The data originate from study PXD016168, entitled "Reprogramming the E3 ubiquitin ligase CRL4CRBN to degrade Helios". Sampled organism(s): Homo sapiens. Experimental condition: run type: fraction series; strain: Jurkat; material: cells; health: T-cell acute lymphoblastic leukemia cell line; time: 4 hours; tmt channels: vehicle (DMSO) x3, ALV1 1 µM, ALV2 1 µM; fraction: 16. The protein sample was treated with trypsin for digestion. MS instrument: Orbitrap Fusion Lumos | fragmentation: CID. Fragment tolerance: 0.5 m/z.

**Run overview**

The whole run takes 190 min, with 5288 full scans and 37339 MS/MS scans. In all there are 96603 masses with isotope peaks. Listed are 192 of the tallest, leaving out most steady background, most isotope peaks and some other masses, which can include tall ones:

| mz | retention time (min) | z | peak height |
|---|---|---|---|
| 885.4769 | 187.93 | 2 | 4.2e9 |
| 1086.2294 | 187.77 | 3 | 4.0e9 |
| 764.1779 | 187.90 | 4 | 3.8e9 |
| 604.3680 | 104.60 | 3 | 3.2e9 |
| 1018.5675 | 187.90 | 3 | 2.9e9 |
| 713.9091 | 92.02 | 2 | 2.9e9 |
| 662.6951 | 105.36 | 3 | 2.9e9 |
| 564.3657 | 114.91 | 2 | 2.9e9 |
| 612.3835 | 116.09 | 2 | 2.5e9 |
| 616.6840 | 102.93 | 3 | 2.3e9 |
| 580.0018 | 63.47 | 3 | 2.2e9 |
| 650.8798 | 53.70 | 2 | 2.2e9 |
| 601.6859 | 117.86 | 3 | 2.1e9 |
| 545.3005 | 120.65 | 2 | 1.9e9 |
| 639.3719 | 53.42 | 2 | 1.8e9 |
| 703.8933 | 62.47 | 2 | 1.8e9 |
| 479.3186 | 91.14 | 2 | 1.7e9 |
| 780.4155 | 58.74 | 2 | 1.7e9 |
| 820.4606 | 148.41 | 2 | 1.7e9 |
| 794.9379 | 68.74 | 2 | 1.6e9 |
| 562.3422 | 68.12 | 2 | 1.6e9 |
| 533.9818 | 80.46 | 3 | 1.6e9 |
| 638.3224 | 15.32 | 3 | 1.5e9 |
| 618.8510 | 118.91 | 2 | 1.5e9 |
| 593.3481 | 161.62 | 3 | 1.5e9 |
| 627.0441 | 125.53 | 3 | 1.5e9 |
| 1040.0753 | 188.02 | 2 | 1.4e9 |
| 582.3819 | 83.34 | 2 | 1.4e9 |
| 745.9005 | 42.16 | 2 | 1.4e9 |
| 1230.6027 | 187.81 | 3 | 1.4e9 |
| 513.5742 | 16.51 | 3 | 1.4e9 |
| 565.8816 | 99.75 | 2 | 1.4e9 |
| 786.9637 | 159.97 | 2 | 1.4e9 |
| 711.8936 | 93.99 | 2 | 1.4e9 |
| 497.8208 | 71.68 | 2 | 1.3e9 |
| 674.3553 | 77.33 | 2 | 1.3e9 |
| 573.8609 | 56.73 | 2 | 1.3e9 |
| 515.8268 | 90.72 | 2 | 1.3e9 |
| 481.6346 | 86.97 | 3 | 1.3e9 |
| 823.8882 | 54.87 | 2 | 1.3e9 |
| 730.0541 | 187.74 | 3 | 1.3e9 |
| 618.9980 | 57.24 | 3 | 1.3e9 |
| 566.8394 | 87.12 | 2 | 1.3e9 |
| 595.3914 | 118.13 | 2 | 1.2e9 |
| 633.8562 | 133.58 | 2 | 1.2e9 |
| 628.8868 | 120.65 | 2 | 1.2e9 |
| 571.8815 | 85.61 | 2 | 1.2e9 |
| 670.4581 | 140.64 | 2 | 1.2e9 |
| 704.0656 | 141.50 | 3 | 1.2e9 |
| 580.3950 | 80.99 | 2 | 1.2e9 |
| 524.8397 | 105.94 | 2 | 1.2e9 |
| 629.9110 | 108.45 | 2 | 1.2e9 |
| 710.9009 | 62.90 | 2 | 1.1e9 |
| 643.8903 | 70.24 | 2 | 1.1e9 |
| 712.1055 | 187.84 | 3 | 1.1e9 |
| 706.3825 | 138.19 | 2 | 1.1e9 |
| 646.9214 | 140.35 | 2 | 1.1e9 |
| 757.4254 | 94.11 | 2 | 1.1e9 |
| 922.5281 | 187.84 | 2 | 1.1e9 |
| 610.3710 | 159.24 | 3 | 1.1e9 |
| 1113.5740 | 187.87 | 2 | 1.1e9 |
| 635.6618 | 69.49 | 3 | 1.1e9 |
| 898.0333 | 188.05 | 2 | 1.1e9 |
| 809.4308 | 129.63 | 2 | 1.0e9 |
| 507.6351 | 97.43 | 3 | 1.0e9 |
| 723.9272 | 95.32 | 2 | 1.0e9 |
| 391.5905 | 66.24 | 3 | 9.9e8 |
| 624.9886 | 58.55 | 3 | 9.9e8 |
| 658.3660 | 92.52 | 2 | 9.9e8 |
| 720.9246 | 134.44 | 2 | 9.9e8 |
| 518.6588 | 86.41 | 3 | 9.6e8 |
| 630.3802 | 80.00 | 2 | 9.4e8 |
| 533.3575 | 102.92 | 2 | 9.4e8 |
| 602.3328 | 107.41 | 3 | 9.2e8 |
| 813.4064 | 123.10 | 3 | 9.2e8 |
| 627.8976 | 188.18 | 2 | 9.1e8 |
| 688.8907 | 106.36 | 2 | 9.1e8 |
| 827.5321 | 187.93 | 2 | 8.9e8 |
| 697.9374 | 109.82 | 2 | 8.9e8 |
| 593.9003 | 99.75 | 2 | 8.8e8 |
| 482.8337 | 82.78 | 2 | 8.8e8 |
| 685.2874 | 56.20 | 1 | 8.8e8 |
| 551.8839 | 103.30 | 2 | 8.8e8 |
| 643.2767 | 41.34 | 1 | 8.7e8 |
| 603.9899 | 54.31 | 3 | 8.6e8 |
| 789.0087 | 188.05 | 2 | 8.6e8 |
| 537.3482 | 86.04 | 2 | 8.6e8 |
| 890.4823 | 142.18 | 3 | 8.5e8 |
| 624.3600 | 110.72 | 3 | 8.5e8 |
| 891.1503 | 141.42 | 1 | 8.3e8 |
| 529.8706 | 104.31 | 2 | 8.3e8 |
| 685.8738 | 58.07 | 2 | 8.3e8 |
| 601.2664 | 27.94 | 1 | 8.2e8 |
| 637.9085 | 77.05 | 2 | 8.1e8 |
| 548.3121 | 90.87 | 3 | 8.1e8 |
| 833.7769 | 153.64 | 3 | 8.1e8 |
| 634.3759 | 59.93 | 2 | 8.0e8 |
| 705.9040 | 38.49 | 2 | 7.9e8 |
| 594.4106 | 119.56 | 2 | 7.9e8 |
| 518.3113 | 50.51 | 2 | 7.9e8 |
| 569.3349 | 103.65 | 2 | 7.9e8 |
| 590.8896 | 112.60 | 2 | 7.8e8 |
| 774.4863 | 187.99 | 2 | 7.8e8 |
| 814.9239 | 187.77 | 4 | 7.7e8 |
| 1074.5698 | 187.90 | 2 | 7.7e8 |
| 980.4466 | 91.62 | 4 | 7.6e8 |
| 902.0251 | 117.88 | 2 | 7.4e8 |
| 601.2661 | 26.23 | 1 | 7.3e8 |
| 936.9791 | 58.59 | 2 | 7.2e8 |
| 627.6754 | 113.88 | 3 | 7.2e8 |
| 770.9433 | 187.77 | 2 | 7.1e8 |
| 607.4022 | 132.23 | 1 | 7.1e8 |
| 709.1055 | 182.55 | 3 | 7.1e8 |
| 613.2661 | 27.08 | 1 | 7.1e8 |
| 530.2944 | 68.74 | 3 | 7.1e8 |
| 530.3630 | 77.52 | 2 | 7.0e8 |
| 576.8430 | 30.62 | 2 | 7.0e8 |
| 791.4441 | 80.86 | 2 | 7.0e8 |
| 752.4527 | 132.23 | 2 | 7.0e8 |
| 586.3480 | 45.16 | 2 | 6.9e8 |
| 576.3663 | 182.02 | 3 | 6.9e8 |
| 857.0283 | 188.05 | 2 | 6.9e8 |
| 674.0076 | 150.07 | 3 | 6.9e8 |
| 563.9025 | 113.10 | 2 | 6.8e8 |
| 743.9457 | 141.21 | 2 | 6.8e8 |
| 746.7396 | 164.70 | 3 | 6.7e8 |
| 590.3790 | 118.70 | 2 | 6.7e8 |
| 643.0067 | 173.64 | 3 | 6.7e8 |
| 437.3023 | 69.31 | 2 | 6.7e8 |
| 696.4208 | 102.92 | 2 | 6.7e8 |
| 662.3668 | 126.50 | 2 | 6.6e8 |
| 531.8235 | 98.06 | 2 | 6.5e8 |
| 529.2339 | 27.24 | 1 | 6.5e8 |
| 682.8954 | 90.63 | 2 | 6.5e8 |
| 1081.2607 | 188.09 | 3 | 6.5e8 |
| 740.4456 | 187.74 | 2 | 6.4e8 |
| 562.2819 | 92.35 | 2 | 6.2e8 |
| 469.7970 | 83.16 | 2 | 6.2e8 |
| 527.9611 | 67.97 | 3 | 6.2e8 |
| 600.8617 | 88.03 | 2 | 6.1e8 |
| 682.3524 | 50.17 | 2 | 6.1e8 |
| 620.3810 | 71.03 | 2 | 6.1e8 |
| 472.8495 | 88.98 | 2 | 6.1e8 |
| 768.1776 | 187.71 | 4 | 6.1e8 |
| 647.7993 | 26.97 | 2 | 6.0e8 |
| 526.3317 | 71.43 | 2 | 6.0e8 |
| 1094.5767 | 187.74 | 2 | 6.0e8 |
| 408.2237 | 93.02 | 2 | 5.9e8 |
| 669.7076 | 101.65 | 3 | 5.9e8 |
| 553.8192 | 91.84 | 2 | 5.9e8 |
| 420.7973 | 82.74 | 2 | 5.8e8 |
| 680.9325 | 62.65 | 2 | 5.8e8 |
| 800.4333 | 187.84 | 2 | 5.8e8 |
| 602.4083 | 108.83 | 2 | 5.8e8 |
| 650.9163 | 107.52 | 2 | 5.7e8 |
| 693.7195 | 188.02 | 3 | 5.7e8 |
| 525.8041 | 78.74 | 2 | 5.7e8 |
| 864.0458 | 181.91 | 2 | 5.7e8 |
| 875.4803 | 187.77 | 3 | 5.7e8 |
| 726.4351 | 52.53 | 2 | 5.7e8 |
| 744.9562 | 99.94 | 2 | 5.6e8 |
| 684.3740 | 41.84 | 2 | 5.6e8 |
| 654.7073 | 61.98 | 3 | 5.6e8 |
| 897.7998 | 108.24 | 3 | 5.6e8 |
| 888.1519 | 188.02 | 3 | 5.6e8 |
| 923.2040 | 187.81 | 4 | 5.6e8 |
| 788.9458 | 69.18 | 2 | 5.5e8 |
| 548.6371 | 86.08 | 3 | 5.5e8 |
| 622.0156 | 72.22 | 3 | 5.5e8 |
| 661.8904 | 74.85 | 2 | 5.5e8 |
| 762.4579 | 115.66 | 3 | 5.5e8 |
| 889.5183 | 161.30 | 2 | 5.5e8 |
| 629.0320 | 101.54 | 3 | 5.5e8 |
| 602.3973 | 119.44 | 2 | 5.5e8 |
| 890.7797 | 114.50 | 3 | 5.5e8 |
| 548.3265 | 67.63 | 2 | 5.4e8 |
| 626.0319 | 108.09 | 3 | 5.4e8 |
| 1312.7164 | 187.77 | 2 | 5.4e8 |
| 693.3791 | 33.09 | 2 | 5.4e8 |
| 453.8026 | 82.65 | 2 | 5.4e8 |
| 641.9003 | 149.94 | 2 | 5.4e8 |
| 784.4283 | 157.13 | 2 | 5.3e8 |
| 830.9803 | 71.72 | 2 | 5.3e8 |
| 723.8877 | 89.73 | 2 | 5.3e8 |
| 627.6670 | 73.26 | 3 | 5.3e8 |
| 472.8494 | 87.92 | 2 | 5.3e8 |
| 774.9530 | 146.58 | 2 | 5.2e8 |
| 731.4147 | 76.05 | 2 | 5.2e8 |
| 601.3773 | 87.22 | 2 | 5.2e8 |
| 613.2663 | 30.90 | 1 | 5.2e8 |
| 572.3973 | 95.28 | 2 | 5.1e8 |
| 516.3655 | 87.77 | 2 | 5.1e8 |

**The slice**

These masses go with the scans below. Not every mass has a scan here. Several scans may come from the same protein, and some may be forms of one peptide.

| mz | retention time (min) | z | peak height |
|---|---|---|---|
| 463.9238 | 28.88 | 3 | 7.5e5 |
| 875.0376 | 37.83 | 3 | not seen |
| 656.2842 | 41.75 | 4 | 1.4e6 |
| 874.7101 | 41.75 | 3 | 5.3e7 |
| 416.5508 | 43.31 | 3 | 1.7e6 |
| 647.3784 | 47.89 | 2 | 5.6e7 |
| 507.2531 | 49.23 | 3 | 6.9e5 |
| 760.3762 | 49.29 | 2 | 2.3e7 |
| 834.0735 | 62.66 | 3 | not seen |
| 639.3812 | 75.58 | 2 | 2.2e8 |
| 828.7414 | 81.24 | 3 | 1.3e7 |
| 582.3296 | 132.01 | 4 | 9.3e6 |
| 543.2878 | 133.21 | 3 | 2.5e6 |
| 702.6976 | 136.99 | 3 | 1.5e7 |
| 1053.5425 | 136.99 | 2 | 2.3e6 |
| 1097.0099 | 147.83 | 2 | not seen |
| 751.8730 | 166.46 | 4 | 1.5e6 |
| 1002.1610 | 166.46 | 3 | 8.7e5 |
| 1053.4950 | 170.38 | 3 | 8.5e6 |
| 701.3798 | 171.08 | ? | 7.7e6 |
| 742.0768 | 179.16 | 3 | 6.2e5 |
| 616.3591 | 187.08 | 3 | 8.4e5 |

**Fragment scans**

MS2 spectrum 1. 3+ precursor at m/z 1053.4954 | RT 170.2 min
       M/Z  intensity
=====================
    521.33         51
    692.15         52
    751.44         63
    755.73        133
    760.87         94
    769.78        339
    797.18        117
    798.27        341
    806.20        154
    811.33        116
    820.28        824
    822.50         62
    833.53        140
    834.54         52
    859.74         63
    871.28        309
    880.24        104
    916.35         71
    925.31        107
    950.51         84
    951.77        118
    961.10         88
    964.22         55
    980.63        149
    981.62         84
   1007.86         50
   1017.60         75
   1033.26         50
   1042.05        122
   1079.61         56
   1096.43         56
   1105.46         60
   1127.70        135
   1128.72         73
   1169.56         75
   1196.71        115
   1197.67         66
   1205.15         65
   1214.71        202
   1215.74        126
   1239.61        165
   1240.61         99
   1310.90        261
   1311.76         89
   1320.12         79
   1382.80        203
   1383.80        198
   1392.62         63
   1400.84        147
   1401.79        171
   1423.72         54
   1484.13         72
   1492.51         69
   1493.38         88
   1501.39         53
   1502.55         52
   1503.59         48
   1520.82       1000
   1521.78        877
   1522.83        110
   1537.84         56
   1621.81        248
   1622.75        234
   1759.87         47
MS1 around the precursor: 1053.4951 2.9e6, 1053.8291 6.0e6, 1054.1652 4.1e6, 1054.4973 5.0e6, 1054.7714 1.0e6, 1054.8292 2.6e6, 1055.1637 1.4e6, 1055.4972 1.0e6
What each peak is: 521.33 y4; 751.44 y6 +TE; 822.50 y7 +A; 950.51 y8 +Q; 1079.61 y9 +E; 1239.61 y10 +C[Carbamidomethyl]; 1423.72 y12 +LA; 1520.82 y13 +P; 760.87 y13^2+; 1621.81 y14 +T; 880.24 y15^2+ +H; 833.53 b5; 980.63 b6 +F; 1127.70 b7 +F; 1214.71 b8 +S; 1400.84 b9 +W; 1537.84 b10 +H; 769.78 b10^2+; 820.28 b11^2+ +T; 925.31 b13^2+ +PL; 871.28 y15-18^2+; 964.22 y16-18^2+; 1196.71 b8-18; 1382.80 b9-18; 951.77 b14-18^2+; 1310.90 b20-18^2+; 834.54 b5 isotope; 981.62 b6 isotope; 1128.72 b7 isotope; 1215.74 b8 isotope; 1240.61 y10 isotope; 1521.78 y13 isotope; 1622.75 y14 isotope
Proposed peptide: [TMT6plex]-QTC[Carbamidomethyl]TLFFSWHTPLAC[Carbamidomethyl]EQATEC[Carbamidomethyl]SVR [99%]

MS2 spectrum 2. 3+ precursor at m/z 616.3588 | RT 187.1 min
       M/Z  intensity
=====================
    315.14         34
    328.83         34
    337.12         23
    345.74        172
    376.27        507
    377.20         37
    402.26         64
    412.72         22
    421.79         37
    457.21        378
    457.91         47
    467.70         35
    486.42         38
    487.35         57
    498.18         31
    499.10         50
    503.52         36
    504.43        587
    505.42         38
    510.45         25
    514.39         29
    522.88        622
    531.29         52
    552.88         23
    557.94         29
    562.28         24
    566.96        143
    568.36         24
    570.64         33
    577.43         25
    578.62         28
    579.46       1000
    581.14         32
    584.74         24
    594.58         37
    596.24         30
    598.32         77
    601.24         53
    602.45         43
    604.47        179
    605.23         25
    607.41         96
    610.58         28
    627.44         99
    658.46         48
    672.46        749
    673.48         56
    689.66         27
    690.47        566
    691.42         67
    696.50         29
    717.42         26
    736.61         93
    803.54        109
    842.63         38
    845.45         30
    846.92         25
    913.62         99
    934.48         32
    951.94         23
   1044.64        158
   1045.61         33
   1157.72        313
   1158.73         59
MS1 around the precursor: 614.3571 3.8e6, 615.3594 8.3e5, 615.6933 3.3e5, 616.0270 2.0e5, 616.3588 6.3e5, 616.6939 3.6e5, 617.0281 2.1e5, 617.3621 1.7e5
What each peak is: 376.27 y1 +K[TMT6plex]; 504.43 y2 +Q; 690.47 y3 +W; 345.74 y3^2+; 803.54 y4 +L; 1044.64 b6; 522.88 b6^2+; 1157.72 b7 +L; 579.46 b7^2+; 736.61 b9^2+ +WQ; 486.42 y2-18; 487.35 y2-17; 672.46 b8^2+ or y3-18; 377.20 y1 isotope; 505.42 y2 isotope; 691.42 y3 isotope; 1045.61 b6 isotope; 1158.73 b7 isotope
Proposed peptide: [TMT6plex]-IEETWRLWQK[TMT6plex] [80%]

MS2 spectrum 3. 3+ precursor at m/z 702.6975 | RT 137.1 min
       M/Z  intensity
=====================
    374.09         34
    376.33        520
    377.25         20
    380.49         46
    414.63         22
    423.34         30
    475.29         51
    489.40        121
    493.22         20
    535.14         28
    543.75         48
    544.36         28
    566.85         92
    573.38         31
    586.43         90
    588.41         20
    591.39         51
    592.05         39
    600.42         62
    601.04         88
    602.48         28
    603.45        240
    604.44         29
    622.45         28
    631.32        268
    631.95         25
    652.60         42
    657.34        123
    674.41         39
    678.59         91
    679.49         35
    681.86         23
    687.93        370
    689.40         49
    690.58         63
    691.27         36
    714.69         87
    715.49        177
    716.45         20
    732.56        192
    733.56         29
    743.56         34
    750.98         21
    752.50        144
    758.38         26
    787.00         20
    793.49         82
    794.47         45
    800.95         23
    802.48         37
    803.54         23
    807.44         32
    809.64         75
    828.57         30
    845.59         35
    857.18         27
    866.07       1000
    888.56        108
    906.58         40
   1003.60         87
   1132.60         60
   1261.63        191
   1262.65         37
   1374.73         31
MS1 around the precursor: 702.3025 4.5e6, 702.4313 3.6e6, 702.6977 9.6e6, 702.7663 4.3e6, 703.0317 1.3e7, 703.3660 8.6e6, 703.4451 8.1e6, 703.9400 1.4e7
What each peak is: 376.33 y1 +K[TMT6plex]; 489.40 y2 +L; 603.45 y3 +N; 732.56 y4 +E; 845.59 y5 +I; 423.34 y5^2+; 573.38 b3 +[TMT6plex]-QTN; 888.56 b5 +EW; 1003.60 b6 +D; 1132.60 b7 +E; 566.85 b7^2+; 1261.63 b8 +E; 631.32 b8^2+; 1374.73 b9 +I; 687.93 b9^2+; 752.50 b10^2+ +E; 866.07 b12^2+ +NL; 586.43 y3-17; 715.49 y4-17; 828.57 y5-17; 601.04 y8-18^2+; 674.41 a4; 377.25 y1 isotope; 604.44 y3 isotope; 716.45 y4-17 isotope; 733.56 y4 isotope; 1262.65 b8 isotope
Proposed peptide: [TMT6plex]-QTNEWDEEIENLK[TMT6plex] [99%]

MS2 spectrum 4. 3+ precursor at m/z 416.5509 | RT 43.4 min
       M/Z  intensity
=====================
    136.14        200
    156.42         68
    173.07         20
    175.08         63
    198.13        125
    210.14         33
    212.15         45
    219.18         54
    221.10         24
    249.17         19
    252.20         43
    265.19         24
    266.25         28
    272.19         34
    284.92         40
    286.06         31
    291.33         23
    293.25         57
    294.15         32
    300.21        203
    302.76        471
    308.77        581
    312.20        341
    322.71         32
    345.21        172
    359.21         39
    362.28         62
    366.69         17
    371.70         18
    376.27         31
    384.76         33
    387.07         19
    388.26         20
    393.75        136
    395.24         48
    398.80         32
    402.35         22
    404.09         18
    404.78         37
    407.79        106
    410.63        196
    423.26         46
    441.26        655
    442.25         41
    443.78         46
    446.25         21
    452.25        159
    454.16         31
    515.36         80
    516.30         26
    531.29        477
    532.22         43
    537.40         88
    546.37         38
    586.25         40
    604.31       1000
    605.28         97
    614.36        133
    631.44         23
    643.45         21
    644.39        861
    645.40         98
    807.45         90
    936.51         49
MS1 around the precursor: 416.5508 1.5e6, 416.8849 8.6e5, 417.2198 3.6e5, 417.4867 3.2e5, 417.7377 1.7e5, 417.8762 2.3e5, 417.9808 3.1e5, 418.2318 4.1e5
What each peak is: 175.08 y1 +R; 312.20 y2 +H; 441.26 y3 +E; 221.10 y3^2+; 604.31 y4 +Y; 302.76 y4^2+; 359.21 y5^2+ +L; 452.25 y6^2+ +W; 345.21 b1 +[TMT6plex]-D; 531.29 b2 +W; 644.39 b3 +L; 807.45 b4 +Y; 936.51 b5 +E; 537.40 b6^2+ +H; 423.26 y3-18; 586.25 y4-18; 395.24 b4-18^2+; 410.63 precursor-18^3+; 136.14 imm Y; 442.25 y3 isotope; 532.22 b2 isotope; 605.28 y4 isotope; 645.40 b3 isotope
Proposed peptide: [TMT6plex]-DWLYEHR [99%]

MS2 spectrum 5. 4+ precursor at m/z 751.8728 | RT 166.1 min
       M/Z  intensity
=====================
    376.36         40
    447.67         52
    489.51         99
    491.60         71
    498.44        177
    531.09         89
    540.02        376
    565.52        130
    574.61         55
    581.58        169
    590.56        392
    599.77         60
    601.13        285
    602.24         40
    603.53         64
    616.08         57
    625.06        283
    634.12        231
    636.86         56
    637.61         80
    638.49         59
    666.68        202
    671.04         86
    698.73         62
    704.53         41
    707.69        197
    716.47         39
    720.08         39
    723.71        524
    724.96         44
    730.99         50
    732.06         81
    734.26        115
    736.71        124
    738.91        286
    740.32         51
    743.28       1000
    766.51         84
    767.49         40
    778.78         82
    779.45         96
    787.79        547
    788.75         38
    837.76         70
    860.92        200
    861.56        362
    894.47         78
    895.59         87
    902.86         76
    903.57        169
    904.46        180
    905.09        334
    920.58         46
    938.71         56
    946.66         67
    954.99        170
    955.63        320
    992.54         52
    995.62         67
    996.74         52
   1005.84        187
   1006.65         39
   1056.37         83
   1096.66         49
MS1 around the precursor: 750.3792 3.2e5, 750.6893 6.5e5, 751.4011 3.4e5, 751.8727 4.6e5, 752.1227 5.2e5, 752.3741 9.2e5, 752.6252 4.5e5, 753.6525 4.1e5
What each peak is: 376.36 y1 +K[TMT6plex]; 565.52 y7^2+; 601.13 y8^2+ +A; 666.68 y9^2+ +M; 723.71 y10^2+ +N; 787.79 y11^2+ +Q; 860.92 y12^2+ +F; 904.46 y13^2+ +S; 954.99 y14^2+ +T; 1005.84 y15^2+ +T; 671.04 y15^3+; 1056.37 y16^2+ +T; 766.51 b4; 894.47 b5 +Q; 995.62 b6 +T; 498.44 b6^2+; 1096.66 b7 +T; 716.47 b10^2+ +TSF; 895.59 y13-18^2+; 767.49 b4 isotope; 996.74 b6 isotope
Proposed peptide: [TMT6plex]-NFFQQTTTSFQNMAFQDHPEK[TMT6plex] [99%]

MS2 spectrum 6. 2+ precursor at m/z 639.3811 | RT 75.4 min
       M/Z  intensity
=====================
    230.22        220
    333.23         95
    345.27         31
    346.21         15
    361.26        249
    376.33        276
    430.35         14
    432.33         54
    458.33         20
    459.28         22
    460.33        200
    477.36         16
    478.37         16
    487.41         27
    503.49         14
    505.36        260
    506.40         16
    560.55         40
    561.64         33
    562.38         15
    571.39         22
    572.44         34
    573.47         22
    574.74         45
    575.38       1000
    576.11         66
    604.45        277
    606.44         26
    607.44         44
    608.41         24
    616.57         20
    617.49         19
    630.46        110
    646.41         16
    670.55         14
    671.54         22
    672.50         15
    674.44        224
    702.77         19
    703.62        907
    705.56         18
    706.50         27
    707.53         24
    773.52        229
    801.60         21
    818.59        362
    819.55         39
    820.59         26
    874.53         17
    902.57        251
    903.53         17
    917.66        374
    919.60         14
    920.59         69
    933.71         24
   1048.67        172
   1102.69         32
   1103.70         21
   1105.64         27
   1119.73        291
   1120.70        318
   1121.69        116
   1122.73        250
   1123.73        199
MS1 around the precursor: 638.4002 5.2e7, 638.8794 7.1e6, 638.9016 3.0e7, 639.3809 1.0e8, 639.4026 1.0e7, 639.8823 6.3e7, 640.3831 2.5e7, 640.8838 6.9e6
What each peak is: 376.33 y1 +K[TMT6plex]; 505.36 y2 +E; 604.45 y3 +V; 703.62 y4 +V; 818.59 y5 +D; 917.66 y6 +V; 459.28 y6^2+; 361.26 b1 +[TMT6plex]-M; 460.33 b2 +V; 575.38 b3 +D; 674.44 b4 +V; 773.52 b5 +V; 902.57 b6 +E; 487.41 y2-18; 801.60 y5-17; 333.23 a1; 432.33 a2; 630.46 precursor-18^2+; 506.40 y2 isotope; 819.55 y5 isotope; 903.53 b6 isotope
Proposed peptide: [TMT6plex]-MVDVVEK[TMT6plex] [99%]

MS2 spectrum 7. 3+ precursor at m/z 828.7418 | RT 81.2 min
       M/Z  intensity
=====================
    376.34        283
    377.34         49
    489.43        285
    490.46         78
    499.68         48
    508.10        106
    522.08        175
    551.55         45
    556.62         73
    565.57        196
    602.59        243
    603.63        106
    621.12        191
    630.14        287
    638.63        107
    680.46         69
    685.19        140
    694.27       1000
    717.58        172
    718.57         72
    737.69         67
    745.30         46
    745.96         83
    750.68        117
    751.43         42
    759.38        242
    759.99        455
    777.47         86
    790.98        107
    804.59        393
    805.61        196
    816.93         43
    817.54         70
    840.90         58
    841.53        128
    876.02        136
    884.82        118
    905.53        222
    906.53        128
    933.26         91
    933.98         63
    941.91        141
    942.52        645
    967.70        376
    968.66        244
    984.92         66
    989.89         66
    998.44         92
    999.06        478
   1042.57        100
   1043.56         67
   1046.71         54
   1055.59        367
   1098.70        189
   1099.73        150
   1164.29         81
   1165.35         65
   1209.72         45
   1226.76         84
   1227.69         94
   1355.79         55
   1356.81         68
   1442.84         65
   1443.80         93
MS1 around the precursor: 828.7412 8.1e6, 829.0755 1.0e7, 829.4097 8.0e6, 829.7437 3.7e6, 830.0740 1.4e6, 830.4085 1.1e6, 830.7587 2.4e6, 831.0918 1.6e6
What each peak is: 376.34 y1 +K[TMT6plex]; 489.43 y2 +I; 602.59 y3 +L; 717.58 y4 +D; 804.59 y5 +S; 967.70 y6 +Y; 1098.70 y7 +M; 1226.76 y8 +Q; 1355.79 y9 +E; 1442.84 y10 +S; 777.47 b4; 905.53 b5 +Q; 1042.57 b6 +H; 522.08 b6^2+; 565.57 b7^2+ +S; 630.14 b8^2+ +E; 694.27 b9^2+ +Q; 840.90 b11^2+ +MY; 884.82 b12^2+ +S; 941.91 b13^2+ +D; 1209.72 y8-17; 621.12 b8-18^2+; 759.38 b10^2+ or b4-18; 998.44 b14^2+ or y14^2+; 377.34 y1 isotope; 490.46 y2 isotope; 603.63 y3 isotope; 718.57 y4 isotope; 805.61 y5 isotope; 906.53 b5 isotope; 968.66 y6 isotope; 1043.56 b6 isotope; 1099.73 y7 isotope
Proposed peptide: [TMT6plex]-C[Carbamidomethyl]VC[Carbamidomethyl]QQHSEQMYSDLIK[TMT6plex] [99%]

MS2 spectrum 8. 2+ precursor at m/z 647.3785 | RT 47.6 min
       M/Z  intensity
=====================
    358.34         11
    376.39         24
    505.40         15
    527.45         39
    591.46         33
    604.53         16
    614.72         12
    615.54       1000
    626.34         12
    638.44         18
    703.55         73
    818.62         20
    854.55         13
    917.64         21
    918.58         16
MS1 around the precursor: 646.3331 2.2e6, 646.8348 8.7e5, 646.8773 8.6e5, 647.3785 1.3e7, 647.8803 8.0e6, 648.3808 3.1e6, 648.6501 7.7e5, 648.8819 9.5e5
Compared with scan 6, the neutral mass is about 15.99 Da heavier. Shared peaks include scan 6's y1, y2, y3, y4 and y6. Shifted by that mass: scan 6's b3 to 591.46.
What each peak is: 376.39 y1 +K[TMT6plex]; 505.40 y2 +E; 604.53 y3 +V; 703.55 y4 +V; 917.64 y6 +VD; 591.46 b3 +[TMT6plex]-M[Oxidation]VD; 358.34 y1-18
Proposed peptide: [TMT6plex]-M[Oxidation]VDVVEK[TMT6plex] [90%]

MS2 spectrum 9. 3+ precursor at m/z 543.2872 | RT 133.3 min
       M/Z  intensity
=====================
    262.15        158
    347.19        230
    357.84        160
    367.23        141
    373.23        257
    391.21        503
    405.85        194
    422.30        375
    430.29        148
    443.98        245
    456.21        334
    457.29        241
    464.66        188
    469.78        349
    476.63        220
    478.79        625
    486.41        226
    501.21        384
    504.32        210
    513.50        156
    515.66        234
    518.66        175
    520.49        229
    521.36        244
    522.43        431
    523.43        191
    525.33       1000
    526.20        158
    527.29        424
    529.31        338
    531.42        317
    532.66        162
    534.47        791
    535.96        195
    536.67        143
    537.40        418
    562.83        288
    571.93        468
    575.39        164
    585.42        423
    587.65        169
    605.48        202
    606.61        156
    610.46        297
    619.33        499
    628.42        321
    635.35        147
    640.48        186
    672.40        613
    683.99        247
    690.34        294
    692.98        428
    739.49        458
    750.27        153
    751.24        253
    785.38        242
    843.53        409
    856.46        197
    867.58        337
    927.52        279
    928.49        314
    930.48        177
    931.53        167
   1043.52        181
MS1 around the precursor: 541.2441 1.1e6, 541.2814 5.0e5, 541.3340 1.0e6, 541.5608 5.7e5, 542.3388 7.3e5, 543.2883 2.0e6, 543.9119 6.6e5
What each peak is: 262.15 y2 +SR; 391.21 y3 +E; 504.32 y4 +L; 575.39 y5 +A; 672.40 y6 +D[Dehydrated]; 785.38 y7 +I; 1043.52 y9 +EE; 522.43 y9^2+; 585.42 b3 +[TMT6plex]-NLQ; 843.53 b5 +EE; 478.79 b6^2+ +I; 527.29 b7^2+ +D[Dehydrated]; 562.83 b8^2+ +A; 619.33 b9^2+ +L; 683.99 b10^2+ +E; 373.23 y3-18; 486.41 y4-18; 469.78 b6-18^2+; 610.46 b9-18^2+; 537.40 precursor-18^3+
Proposed peptide: [TMT6plex]-NLQEEID[Dehydrated]ALESR [90%]

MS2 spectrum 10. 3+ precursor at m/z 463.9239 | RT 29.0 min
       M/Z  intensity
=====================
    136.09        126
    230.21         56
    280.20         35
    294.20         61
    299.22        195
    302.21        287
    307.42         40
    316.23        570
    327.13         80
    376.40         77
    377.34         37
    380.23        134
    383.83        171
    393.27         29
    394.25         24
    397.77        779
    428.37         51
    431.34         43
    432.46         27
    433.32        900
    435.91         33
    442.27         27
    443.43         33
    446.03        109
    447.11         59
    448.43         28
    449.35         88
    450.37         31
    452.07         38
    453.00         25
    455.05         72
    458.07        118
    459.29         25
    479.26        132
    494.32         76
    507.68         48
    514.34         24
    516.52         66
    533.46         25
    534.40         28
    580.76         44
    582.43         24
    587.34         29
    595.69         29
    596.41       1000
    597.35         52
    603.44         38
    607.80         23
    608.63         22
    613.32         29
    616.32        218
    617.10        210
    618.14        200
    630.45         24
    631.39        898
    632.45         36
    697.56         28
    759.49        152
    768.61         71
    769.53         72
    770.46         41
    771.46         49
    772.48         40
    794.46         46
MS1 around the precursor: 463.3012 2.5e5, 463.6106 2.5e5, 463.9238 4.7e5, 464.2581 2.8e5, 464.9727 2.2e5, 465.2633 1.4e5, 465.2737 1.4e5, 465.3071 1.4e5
What each peak is: 376.40 y1 +K[TMT6plex]; 433.32 y2 +G; 596.41 y3 +Y; 759.49 y4 +Y; 380.23 y4^2+; 393.27 b1 +[TMT6plex]-Y; 494.32 b2 +T; 631.39 b3 +H; 316.23 b3^2+; 794.46 b4 +Y; 397.77 b4^2+; 479.26 b5^2+ +Y; 603.44 a3; 458.07 precursor-18^3+; 136.09 imm Y; 597.35 y3 isotope; 632.45 b3 isotope
Proposed peptide: [TMT6plex]-YTHYYGK[TMT6plex] [99%]

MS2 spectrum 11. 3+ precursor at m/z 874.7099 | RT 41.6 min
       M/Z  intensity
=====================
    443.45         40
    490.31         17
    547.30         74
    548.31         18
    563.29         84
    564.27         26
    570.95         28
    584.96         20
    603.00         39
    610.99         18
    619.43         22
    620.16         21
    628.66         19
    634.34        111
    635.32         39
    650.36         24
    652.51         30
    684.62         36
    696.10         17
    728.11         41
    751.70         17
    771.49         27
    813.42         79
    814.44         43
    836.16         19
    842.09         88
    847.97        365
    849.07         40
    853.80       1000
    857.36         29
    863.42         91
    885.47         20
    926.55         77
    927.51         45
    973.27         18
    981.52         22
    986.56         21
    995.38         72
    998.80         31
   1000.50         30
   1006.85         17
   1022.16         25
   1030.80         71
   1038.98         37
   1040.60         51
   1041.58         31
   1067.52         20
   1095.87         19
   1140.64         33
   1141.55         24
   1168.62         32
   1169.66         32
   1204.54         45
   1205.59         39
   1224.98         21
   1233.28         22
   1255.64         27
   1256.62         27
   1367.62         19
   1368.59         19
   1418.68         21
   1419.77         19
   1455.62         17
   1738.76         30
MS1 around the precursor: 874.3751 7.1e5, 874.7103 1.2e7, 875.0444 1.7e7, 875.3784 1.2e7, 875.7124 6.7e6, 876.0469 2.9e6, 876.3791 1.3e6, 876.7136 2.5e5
What each peak is: 490.31 y6; 547.30 y7 +G; 634.34 y8 +S; 771.49 y9 +H; 885.47 y10 +N; 1000.50 y11 +D; 1204.54 y13 +GM[Oxidation]; 603.00 y13^2+; 1367.62 y14 +Y; 684.62 y14^2+; 728.11 y15^2+ +S; 563.29 b3 +[TMT6plex]-SMD; 650.36 b4 +S; 813.42 b5 +Y; 1040.60 b7 +LN; 1168.62 b8 +Q; 1255.64 b9 +S; 1418.68 b10 +Y; 1140.64 a8; 548.31 y7 isotope; 564.27 b3 isotope; 635.32 y8 isotope; 814.44 b5 isotope; 1041.58 b7 isotope; 1205.59 y13 isotope; 1368.59 y14 isotope; 1419.77 b10 isotope
Proposed peptide: [TMT6plex]-SMDSYLNQSYGM[Oxidation]DNHSGGGGGSR [99%]

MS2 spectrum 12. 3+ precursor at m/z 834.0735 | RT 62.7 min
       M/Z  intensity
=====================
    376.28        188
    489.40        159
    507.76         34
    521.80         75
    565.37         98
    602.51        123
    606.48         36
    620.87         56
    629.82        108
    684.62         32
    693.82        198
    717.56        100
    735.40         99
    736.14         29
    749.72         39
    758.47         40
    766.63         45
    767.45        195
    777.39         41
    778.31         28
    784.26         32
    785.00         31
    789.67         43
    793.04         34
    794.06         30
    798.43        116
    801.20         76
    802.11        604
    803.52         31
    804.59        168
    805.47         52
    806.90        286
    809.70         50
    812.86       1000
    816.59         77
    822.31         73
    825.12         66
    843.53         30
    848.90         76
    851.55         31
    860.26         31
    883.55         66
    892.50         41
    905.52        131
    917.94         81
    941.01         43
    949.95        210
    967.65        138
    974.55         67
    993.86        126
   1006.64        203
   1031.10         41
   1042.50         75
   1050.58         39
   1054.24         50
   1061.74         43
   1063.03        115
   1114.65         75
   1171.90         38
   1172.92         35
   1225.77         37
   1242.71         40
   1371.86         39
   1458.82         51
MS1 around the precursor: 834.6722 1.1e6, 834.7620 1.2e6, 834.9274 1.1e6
Compared with scan 7, the neutral mass is about 16.00 Da heavier. The peaks in common include scan 7's b8^2+, b9^2+, y1, y2, y3, y4, y5 and y6. Shifted by that mass, divided by the ion's charge: scan 7's b11^2+ to 848.90, b12^2+ to 892.50, b13^2+ to 949.95, y7 to 1114.65, y8 to 1242.71.
What each peak is: 376.28 y1 +K[TMT6plex]; 489.40 y2 +I; 602.51 y3 +L; 717.56 y4 +D; 804.59 y5 +S; 967.65 y6 +Y; 1114.65 y7 +M[Oxidation]; 1242.71 y8 +Q; 1371.86 y9 +E; 1458.82 y10 +S; 798.43 y11^2+ +H; 777.39 b4; 905.52 b5 +Q; 1042.50 b6 +H; 521.80 b6^2+; 565.37 b7^2+ +S; 629.82 b8^2+ +E; 693.82 b9^2+ +Q; 767.45 b10^2+ +M[Oxidation]; 848.90 b11^2+ +Y; 892.50 b12^2+ +S; 949.95 b13^2+ +D; 1063.03 b15^2+ +LI; 620.87 b8-18^2+; 1006.64 b14^2+ or y14^2+; 805.47 y5 isotope
Proposed peptide: [TMT6plex]-C[Carbamidomethyl]VC[Carbamidomethyl]QQHSEQM[Oxidation]YSDLIK[TMT6plex] [99%]

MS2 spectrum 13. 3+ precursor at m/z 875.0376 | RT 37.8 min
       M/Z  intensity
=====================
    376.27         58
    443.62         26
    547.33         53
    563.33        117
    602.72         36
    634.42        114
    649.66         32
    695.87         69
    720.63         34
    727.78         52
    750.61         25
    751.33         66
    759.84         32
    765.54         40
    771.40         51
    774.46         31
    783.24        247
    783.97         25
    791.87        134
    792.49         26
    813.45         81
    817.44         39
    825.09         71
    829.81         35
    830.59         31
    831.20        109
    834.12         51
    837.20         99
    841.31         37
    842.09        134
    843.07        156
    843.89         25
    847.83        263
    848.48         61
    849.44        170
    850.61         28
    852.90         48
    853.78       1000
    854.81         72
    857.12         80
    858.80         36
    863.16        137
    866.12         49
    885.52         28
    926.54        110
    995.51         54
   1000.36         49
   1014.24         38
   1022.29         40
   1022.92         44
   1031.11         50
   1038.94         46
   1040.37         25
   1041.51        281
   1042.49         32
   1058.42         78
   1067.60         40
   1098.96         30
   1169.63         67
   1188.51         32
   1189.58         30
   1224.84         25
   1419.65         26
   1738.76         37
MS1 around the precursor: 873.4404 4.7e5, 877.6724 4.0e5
Relative to scan 11, the neutral mass is about 0.98 Da heavier. Recurring here: that scan's b5, y7, y8, y9, y10, y11, y13^2+ and y15^2+.
What each peak is: 376.27 y4; 547.33 y7 +GGG; 634.42 y8 +S; 771.40 y9 +H; 885.52 y10 +N; 1000.36 y11 +D; 602.72 y13^2+ +GM[Oxidation]; 727.78 y15^2+ +SY; 791.87 y16^2+ +Q; 849.44 y17^2+ +N[Deamidated]; 1031.11 y20^2+ +SYL; 563.33 b3 +[TMT6plex]-SMD; 813.45 b5 +SY; 926.54 b6 +L; 1041.51 b7 +N[Deamidated]; 1169.63 b8 +Q; 1419.65 b10 +SY; 1738.76 b13 +GM[Oxidation]D; 995.51 b15^2+ +NH; 1038.94 b16^2+ +S; 1067.60 b17^2+ +G; 783.24 y16-18^2+ or y16-17^2+; 1042.49 b7 isotope
Proposed peptide: [TMT6plex]-SMDSYLN[Deamidated]QSYGM[Oxidation]DNHSGGGGGSR [90%]; alternatively [TMT6plex]-SMDSYLNQ[Deamidated]SYGM[Oxidation]DNHSGGGGGSR [5%]
Too few site-determining ions to place the modification firmly.

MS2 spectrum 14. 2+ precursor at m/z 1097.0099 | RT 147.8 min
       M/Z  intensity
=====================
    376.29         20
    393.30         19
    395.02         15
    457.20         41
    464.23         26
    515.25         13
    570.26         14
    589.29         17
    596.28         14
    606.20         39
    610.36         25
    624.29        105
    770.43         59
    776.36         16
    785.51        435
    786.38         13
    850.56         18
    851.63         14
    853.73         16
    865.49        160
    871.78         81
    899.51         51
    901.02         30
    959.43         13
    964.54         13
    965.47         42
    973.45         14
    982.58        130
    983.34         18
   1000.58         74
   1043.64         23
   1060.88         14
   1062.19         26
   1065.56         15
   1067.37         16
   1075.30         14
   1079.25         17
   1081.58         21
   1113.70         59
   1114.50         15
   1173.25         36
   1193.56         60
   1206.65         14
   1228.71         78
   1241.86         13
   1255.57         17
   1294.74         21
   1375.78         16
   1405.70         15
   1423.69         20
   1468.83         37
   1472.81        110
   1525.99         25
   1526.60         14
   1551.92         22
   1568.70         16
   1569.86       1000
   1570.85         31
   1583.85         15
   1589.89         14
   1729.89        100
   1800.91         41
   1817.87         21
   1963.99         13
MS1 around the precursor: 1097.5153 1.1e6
What each peak is: 610.36 y3 +SFK[TMT6plex]; 770.43 y4 +C[Carbamidomethyl]; 899.51 y5 +E; 1000.58 y6 +T; 1113.70 y7 +L; 1228.71 y8 +D; 1472.81 y10 +PF; 1569.86 y11 +P; 785.51 y11^2+; 1729.89 y12 +C[Carbamidomethyl]; 865.49 y12^2+; 1800.91 y13 +A; 901.02 y13^2+; 464.23 b4; 624.29 b5 +C[Carbamidomethyl]; 965.47 b8 +PPF; 1193.56 b10 +DL; 1294.74 b11 +T; 1423.69 b12 +E; 1817.87 b15 +C[Carbamidomethyl]SF; 1551.92 y11-18; 606.20 b5-18; 1405.70 b12-18; 982.58 y6-18 or y14^2+; 1114.50 y7 isotope; 1570.85 y11 isotope
Proposed peptide: TQYAC[Carbamidomethyl]PPFDLTEC[Carbamidomethyl]SFK[TMT6plex] [99%]

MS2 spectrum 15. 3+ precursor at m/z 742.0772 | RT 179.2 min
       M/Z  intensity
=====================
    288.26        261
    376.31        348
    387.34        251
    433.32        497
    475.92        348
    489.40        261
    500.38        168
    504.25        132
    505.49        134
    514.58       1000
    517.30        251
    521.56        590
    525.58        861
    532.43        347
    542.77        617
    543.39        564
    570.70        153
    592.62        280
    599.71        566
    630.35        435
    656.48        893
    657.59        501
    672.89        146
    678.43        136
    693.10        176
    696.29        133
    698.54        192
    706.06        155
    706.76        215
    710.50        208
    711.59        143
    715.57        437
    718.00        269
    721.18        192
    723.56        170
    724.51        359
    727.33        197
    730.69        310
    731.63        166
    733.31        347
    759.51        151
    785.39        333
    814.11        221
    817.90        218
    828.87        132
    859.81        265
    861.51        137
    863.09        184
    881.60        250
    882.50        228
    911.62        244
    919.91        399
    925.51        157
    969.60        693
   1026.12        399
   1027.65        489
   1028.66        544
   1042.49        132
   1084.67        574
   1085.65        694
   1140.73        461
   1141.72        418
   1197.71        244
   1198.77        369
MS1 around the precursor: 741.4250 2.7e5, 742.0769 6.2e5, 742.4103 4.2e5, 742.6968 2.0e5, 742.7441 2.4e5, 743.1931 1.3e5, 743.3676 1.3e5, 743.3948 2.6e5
What each peak is: 288.26 y2 +LR; 387.34 y3 +V; 500.38 y4 +L; 759.51 y6 +C[Carbamidomethyl]V; 1027.65 y9 +PGN; 514.58 y9^2+; 1084.67 y10 +G; 542.77 y10^2+; 592.62 y11^2+ +V; 785.39 y14^2+ +PQC[Carbamidomethyl]; 543.39 b3 +[TMT6plex]-IAE; 656.48 b4 +L; 881.60 b6 +PQ; 1140.73 b8 +C[Carbamidomethyl]V; 1197.71 b9 +G; 599.71 b9^2+; 733.31 b12^2+ +PGN; 863.09 b14^2+ +C[Carbamidomethyl]V; 919.91 b15^2+ +L; 724.51 b12-18^2+; 657.59 b4 isotope; 1141.72 b8 isotope
Proposed peptide: [TMT6plex]-IAELPQC[Carbamidomethyl]VGPGNC[Carbamidomethyl]VLVLR [99%]

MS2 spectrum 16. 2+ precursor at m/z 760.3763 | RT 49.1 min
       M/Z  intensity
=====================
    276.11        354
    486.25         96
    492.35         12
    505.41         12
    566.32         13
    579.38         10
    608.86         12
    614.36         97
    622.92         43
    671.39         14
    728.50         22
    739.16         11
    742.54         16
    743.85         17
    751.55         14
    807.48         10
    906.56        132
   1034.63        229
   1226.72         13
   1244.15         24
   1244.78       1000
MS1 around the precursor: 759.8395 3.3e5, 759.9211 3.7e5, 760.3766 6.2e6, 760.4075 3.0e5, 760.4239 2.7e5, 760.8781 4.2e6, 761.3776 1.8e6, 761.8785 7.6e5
What each peak is: 276.11 y2 +PC[Carbamidomethyl]; 486.25 y4 +PI; 614.36 y5 +Q; 807.48 b6; 906.56 b7 +V; 1034.63 b8 +Q; 1244.78 b10 +PI; 622.92 b10^2+; 1226.72 b10-18
Proposed peptide: [TMT6plex]-GSQM[Oxidation]GTVQPIPC[Carbamidomethyl] [90%]

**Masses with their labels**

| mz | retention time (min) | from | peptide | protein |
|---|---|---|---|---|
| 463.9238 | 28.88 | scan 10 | [TMT6plex]-YTHYYGK[TMT6plex] | SFMBT1 |
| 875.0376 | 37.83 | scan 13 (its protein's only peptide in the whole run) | [TMT6plex]-SMDSYLN[Deamidated]QSYGM[Oxidation]DNHSGGGGGSR (site uncertain) | ZNF326 (rests on one peptide) |
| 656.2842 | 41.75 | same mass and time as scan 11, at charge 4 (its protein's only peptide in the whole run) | [TMT6plex]-SMDSYLNQSYGM[Oxidation]DNHSGGGGGSR | ZNF326 (rests on one peptide) |
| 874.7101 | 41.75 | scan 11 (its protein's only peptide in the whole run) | [TMT6plex]-SMDSYLNQSYGM[Oxidation]DNHSGGGGGSR | ZNF326 (rests on one peptide) |
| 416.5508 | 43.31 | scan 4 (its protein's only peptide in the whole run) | [TMT6plex]-DWLYEHR | TGIF1 (rests on one peptide) |
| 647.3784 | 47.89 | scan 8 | [TMT6plex]-M[Oxidation]VDVVEK[TMT6plex] | MCM7 |
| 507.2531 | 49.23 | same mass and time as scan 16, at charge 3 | [TMT6plex]-GSQM[Oxidation]GTVQPIPC[Carbamidomethyl] | FAM120A |
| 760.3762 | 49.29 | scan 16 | [TMT6plex]-GSQM[Oxidation]GTVQPIPC[Carbamidomethyl] | FAM120A |
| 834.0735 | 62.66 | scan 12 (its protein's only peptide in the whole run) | [TMT6plex]-C[Carbamidomethyl]VC[Carbamidomethyl]QQHSEQM[Oxidation]YSDLIK[TMT6plex] | CACUL1 (rests on one peptide) |
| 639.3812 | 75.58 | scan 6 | [TMT6plex]-MVDVVEK[TMT6plex] | MCM7 |
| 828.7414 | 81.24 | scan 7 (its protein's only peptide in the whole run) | [TMT6plex]-C[Carbamidomethyl]VC[Carbamidomethyl]QQHSEQMYSDLIK[TMT6plex] | CACUL1 (rests on one peptide) |
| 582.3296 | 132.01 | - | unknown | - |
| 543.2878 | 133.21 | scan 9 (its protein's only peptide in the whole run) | [TMT6plex]-NLQEEID[Dehydrated]ALESR | PFDN4 (rests on one peptide) |
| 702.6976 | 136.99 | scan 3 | [TMT6plex]-QTNEWDEEIENLK[TMT6plex] | SYNE2 |
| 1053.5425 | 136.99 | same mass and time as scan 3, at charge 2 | [TMT6plex]-QTNEWDEEIENLK[TMT6plex] | SYNE2 |
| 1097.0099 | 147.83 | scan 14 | TQYAC[Carbamidomethyl]PPFDLTEC[Carbamidomethyl]SFK[TMT6plex] | IGF2R |
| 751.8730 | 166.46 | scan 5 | [TMT6plex]-NFFQQTTTSFQNMAFQDHPEK[TMT6plex] | SYNE2 |
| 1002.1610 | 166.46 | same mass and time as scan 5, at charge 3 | [TMT6plex]-NFFQQTTTSFQNMAFQDHPEK[TMT6plex] | SYNE2 |
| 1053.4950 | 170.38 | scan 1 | [TMT6plex]-QTC[Carbamidomethyl]TLFFSWHTPLAC[Carbamidomethyl]EQATEC[Carbamidomethyl]SVR | IGF2R |
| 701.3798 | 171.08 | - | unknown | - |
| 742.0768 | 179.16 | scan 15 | [TMT6plex]-IAELPQC[Carbamidomethyl]VGPGNC[Carbamidomethyl]VLVLR | SFMBT1 |
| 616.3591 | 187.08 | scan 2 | [TMT6plex]-IEETWRLWQK[TMT6plex] (uncertain) | SYNE2 (or a close relative), if the peptide is right |

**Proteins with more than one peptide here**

- Scans 1 and 14: 2 peptides of Cation-independent mannose-6-phosphate receptor (IGF2R, P11717). These scans cover residues 1357-1372 and 1632-1655 of its 2491 residues.
- Scans 3 and 5: 2 peptides of Nesprin-2 (SYNE2, Q8WXH0). These scans cover residues 3597-3617 and 3997-4009 of its 6885 residues. Scan 2 may belong here too.
- Scans 10 and 15: 2 peptides of Scm-like with four MBT domains protein 1 (SFMBT1, Q9UHJ3). These scans cover residues 522-539 and 635-641 of its 866 residues.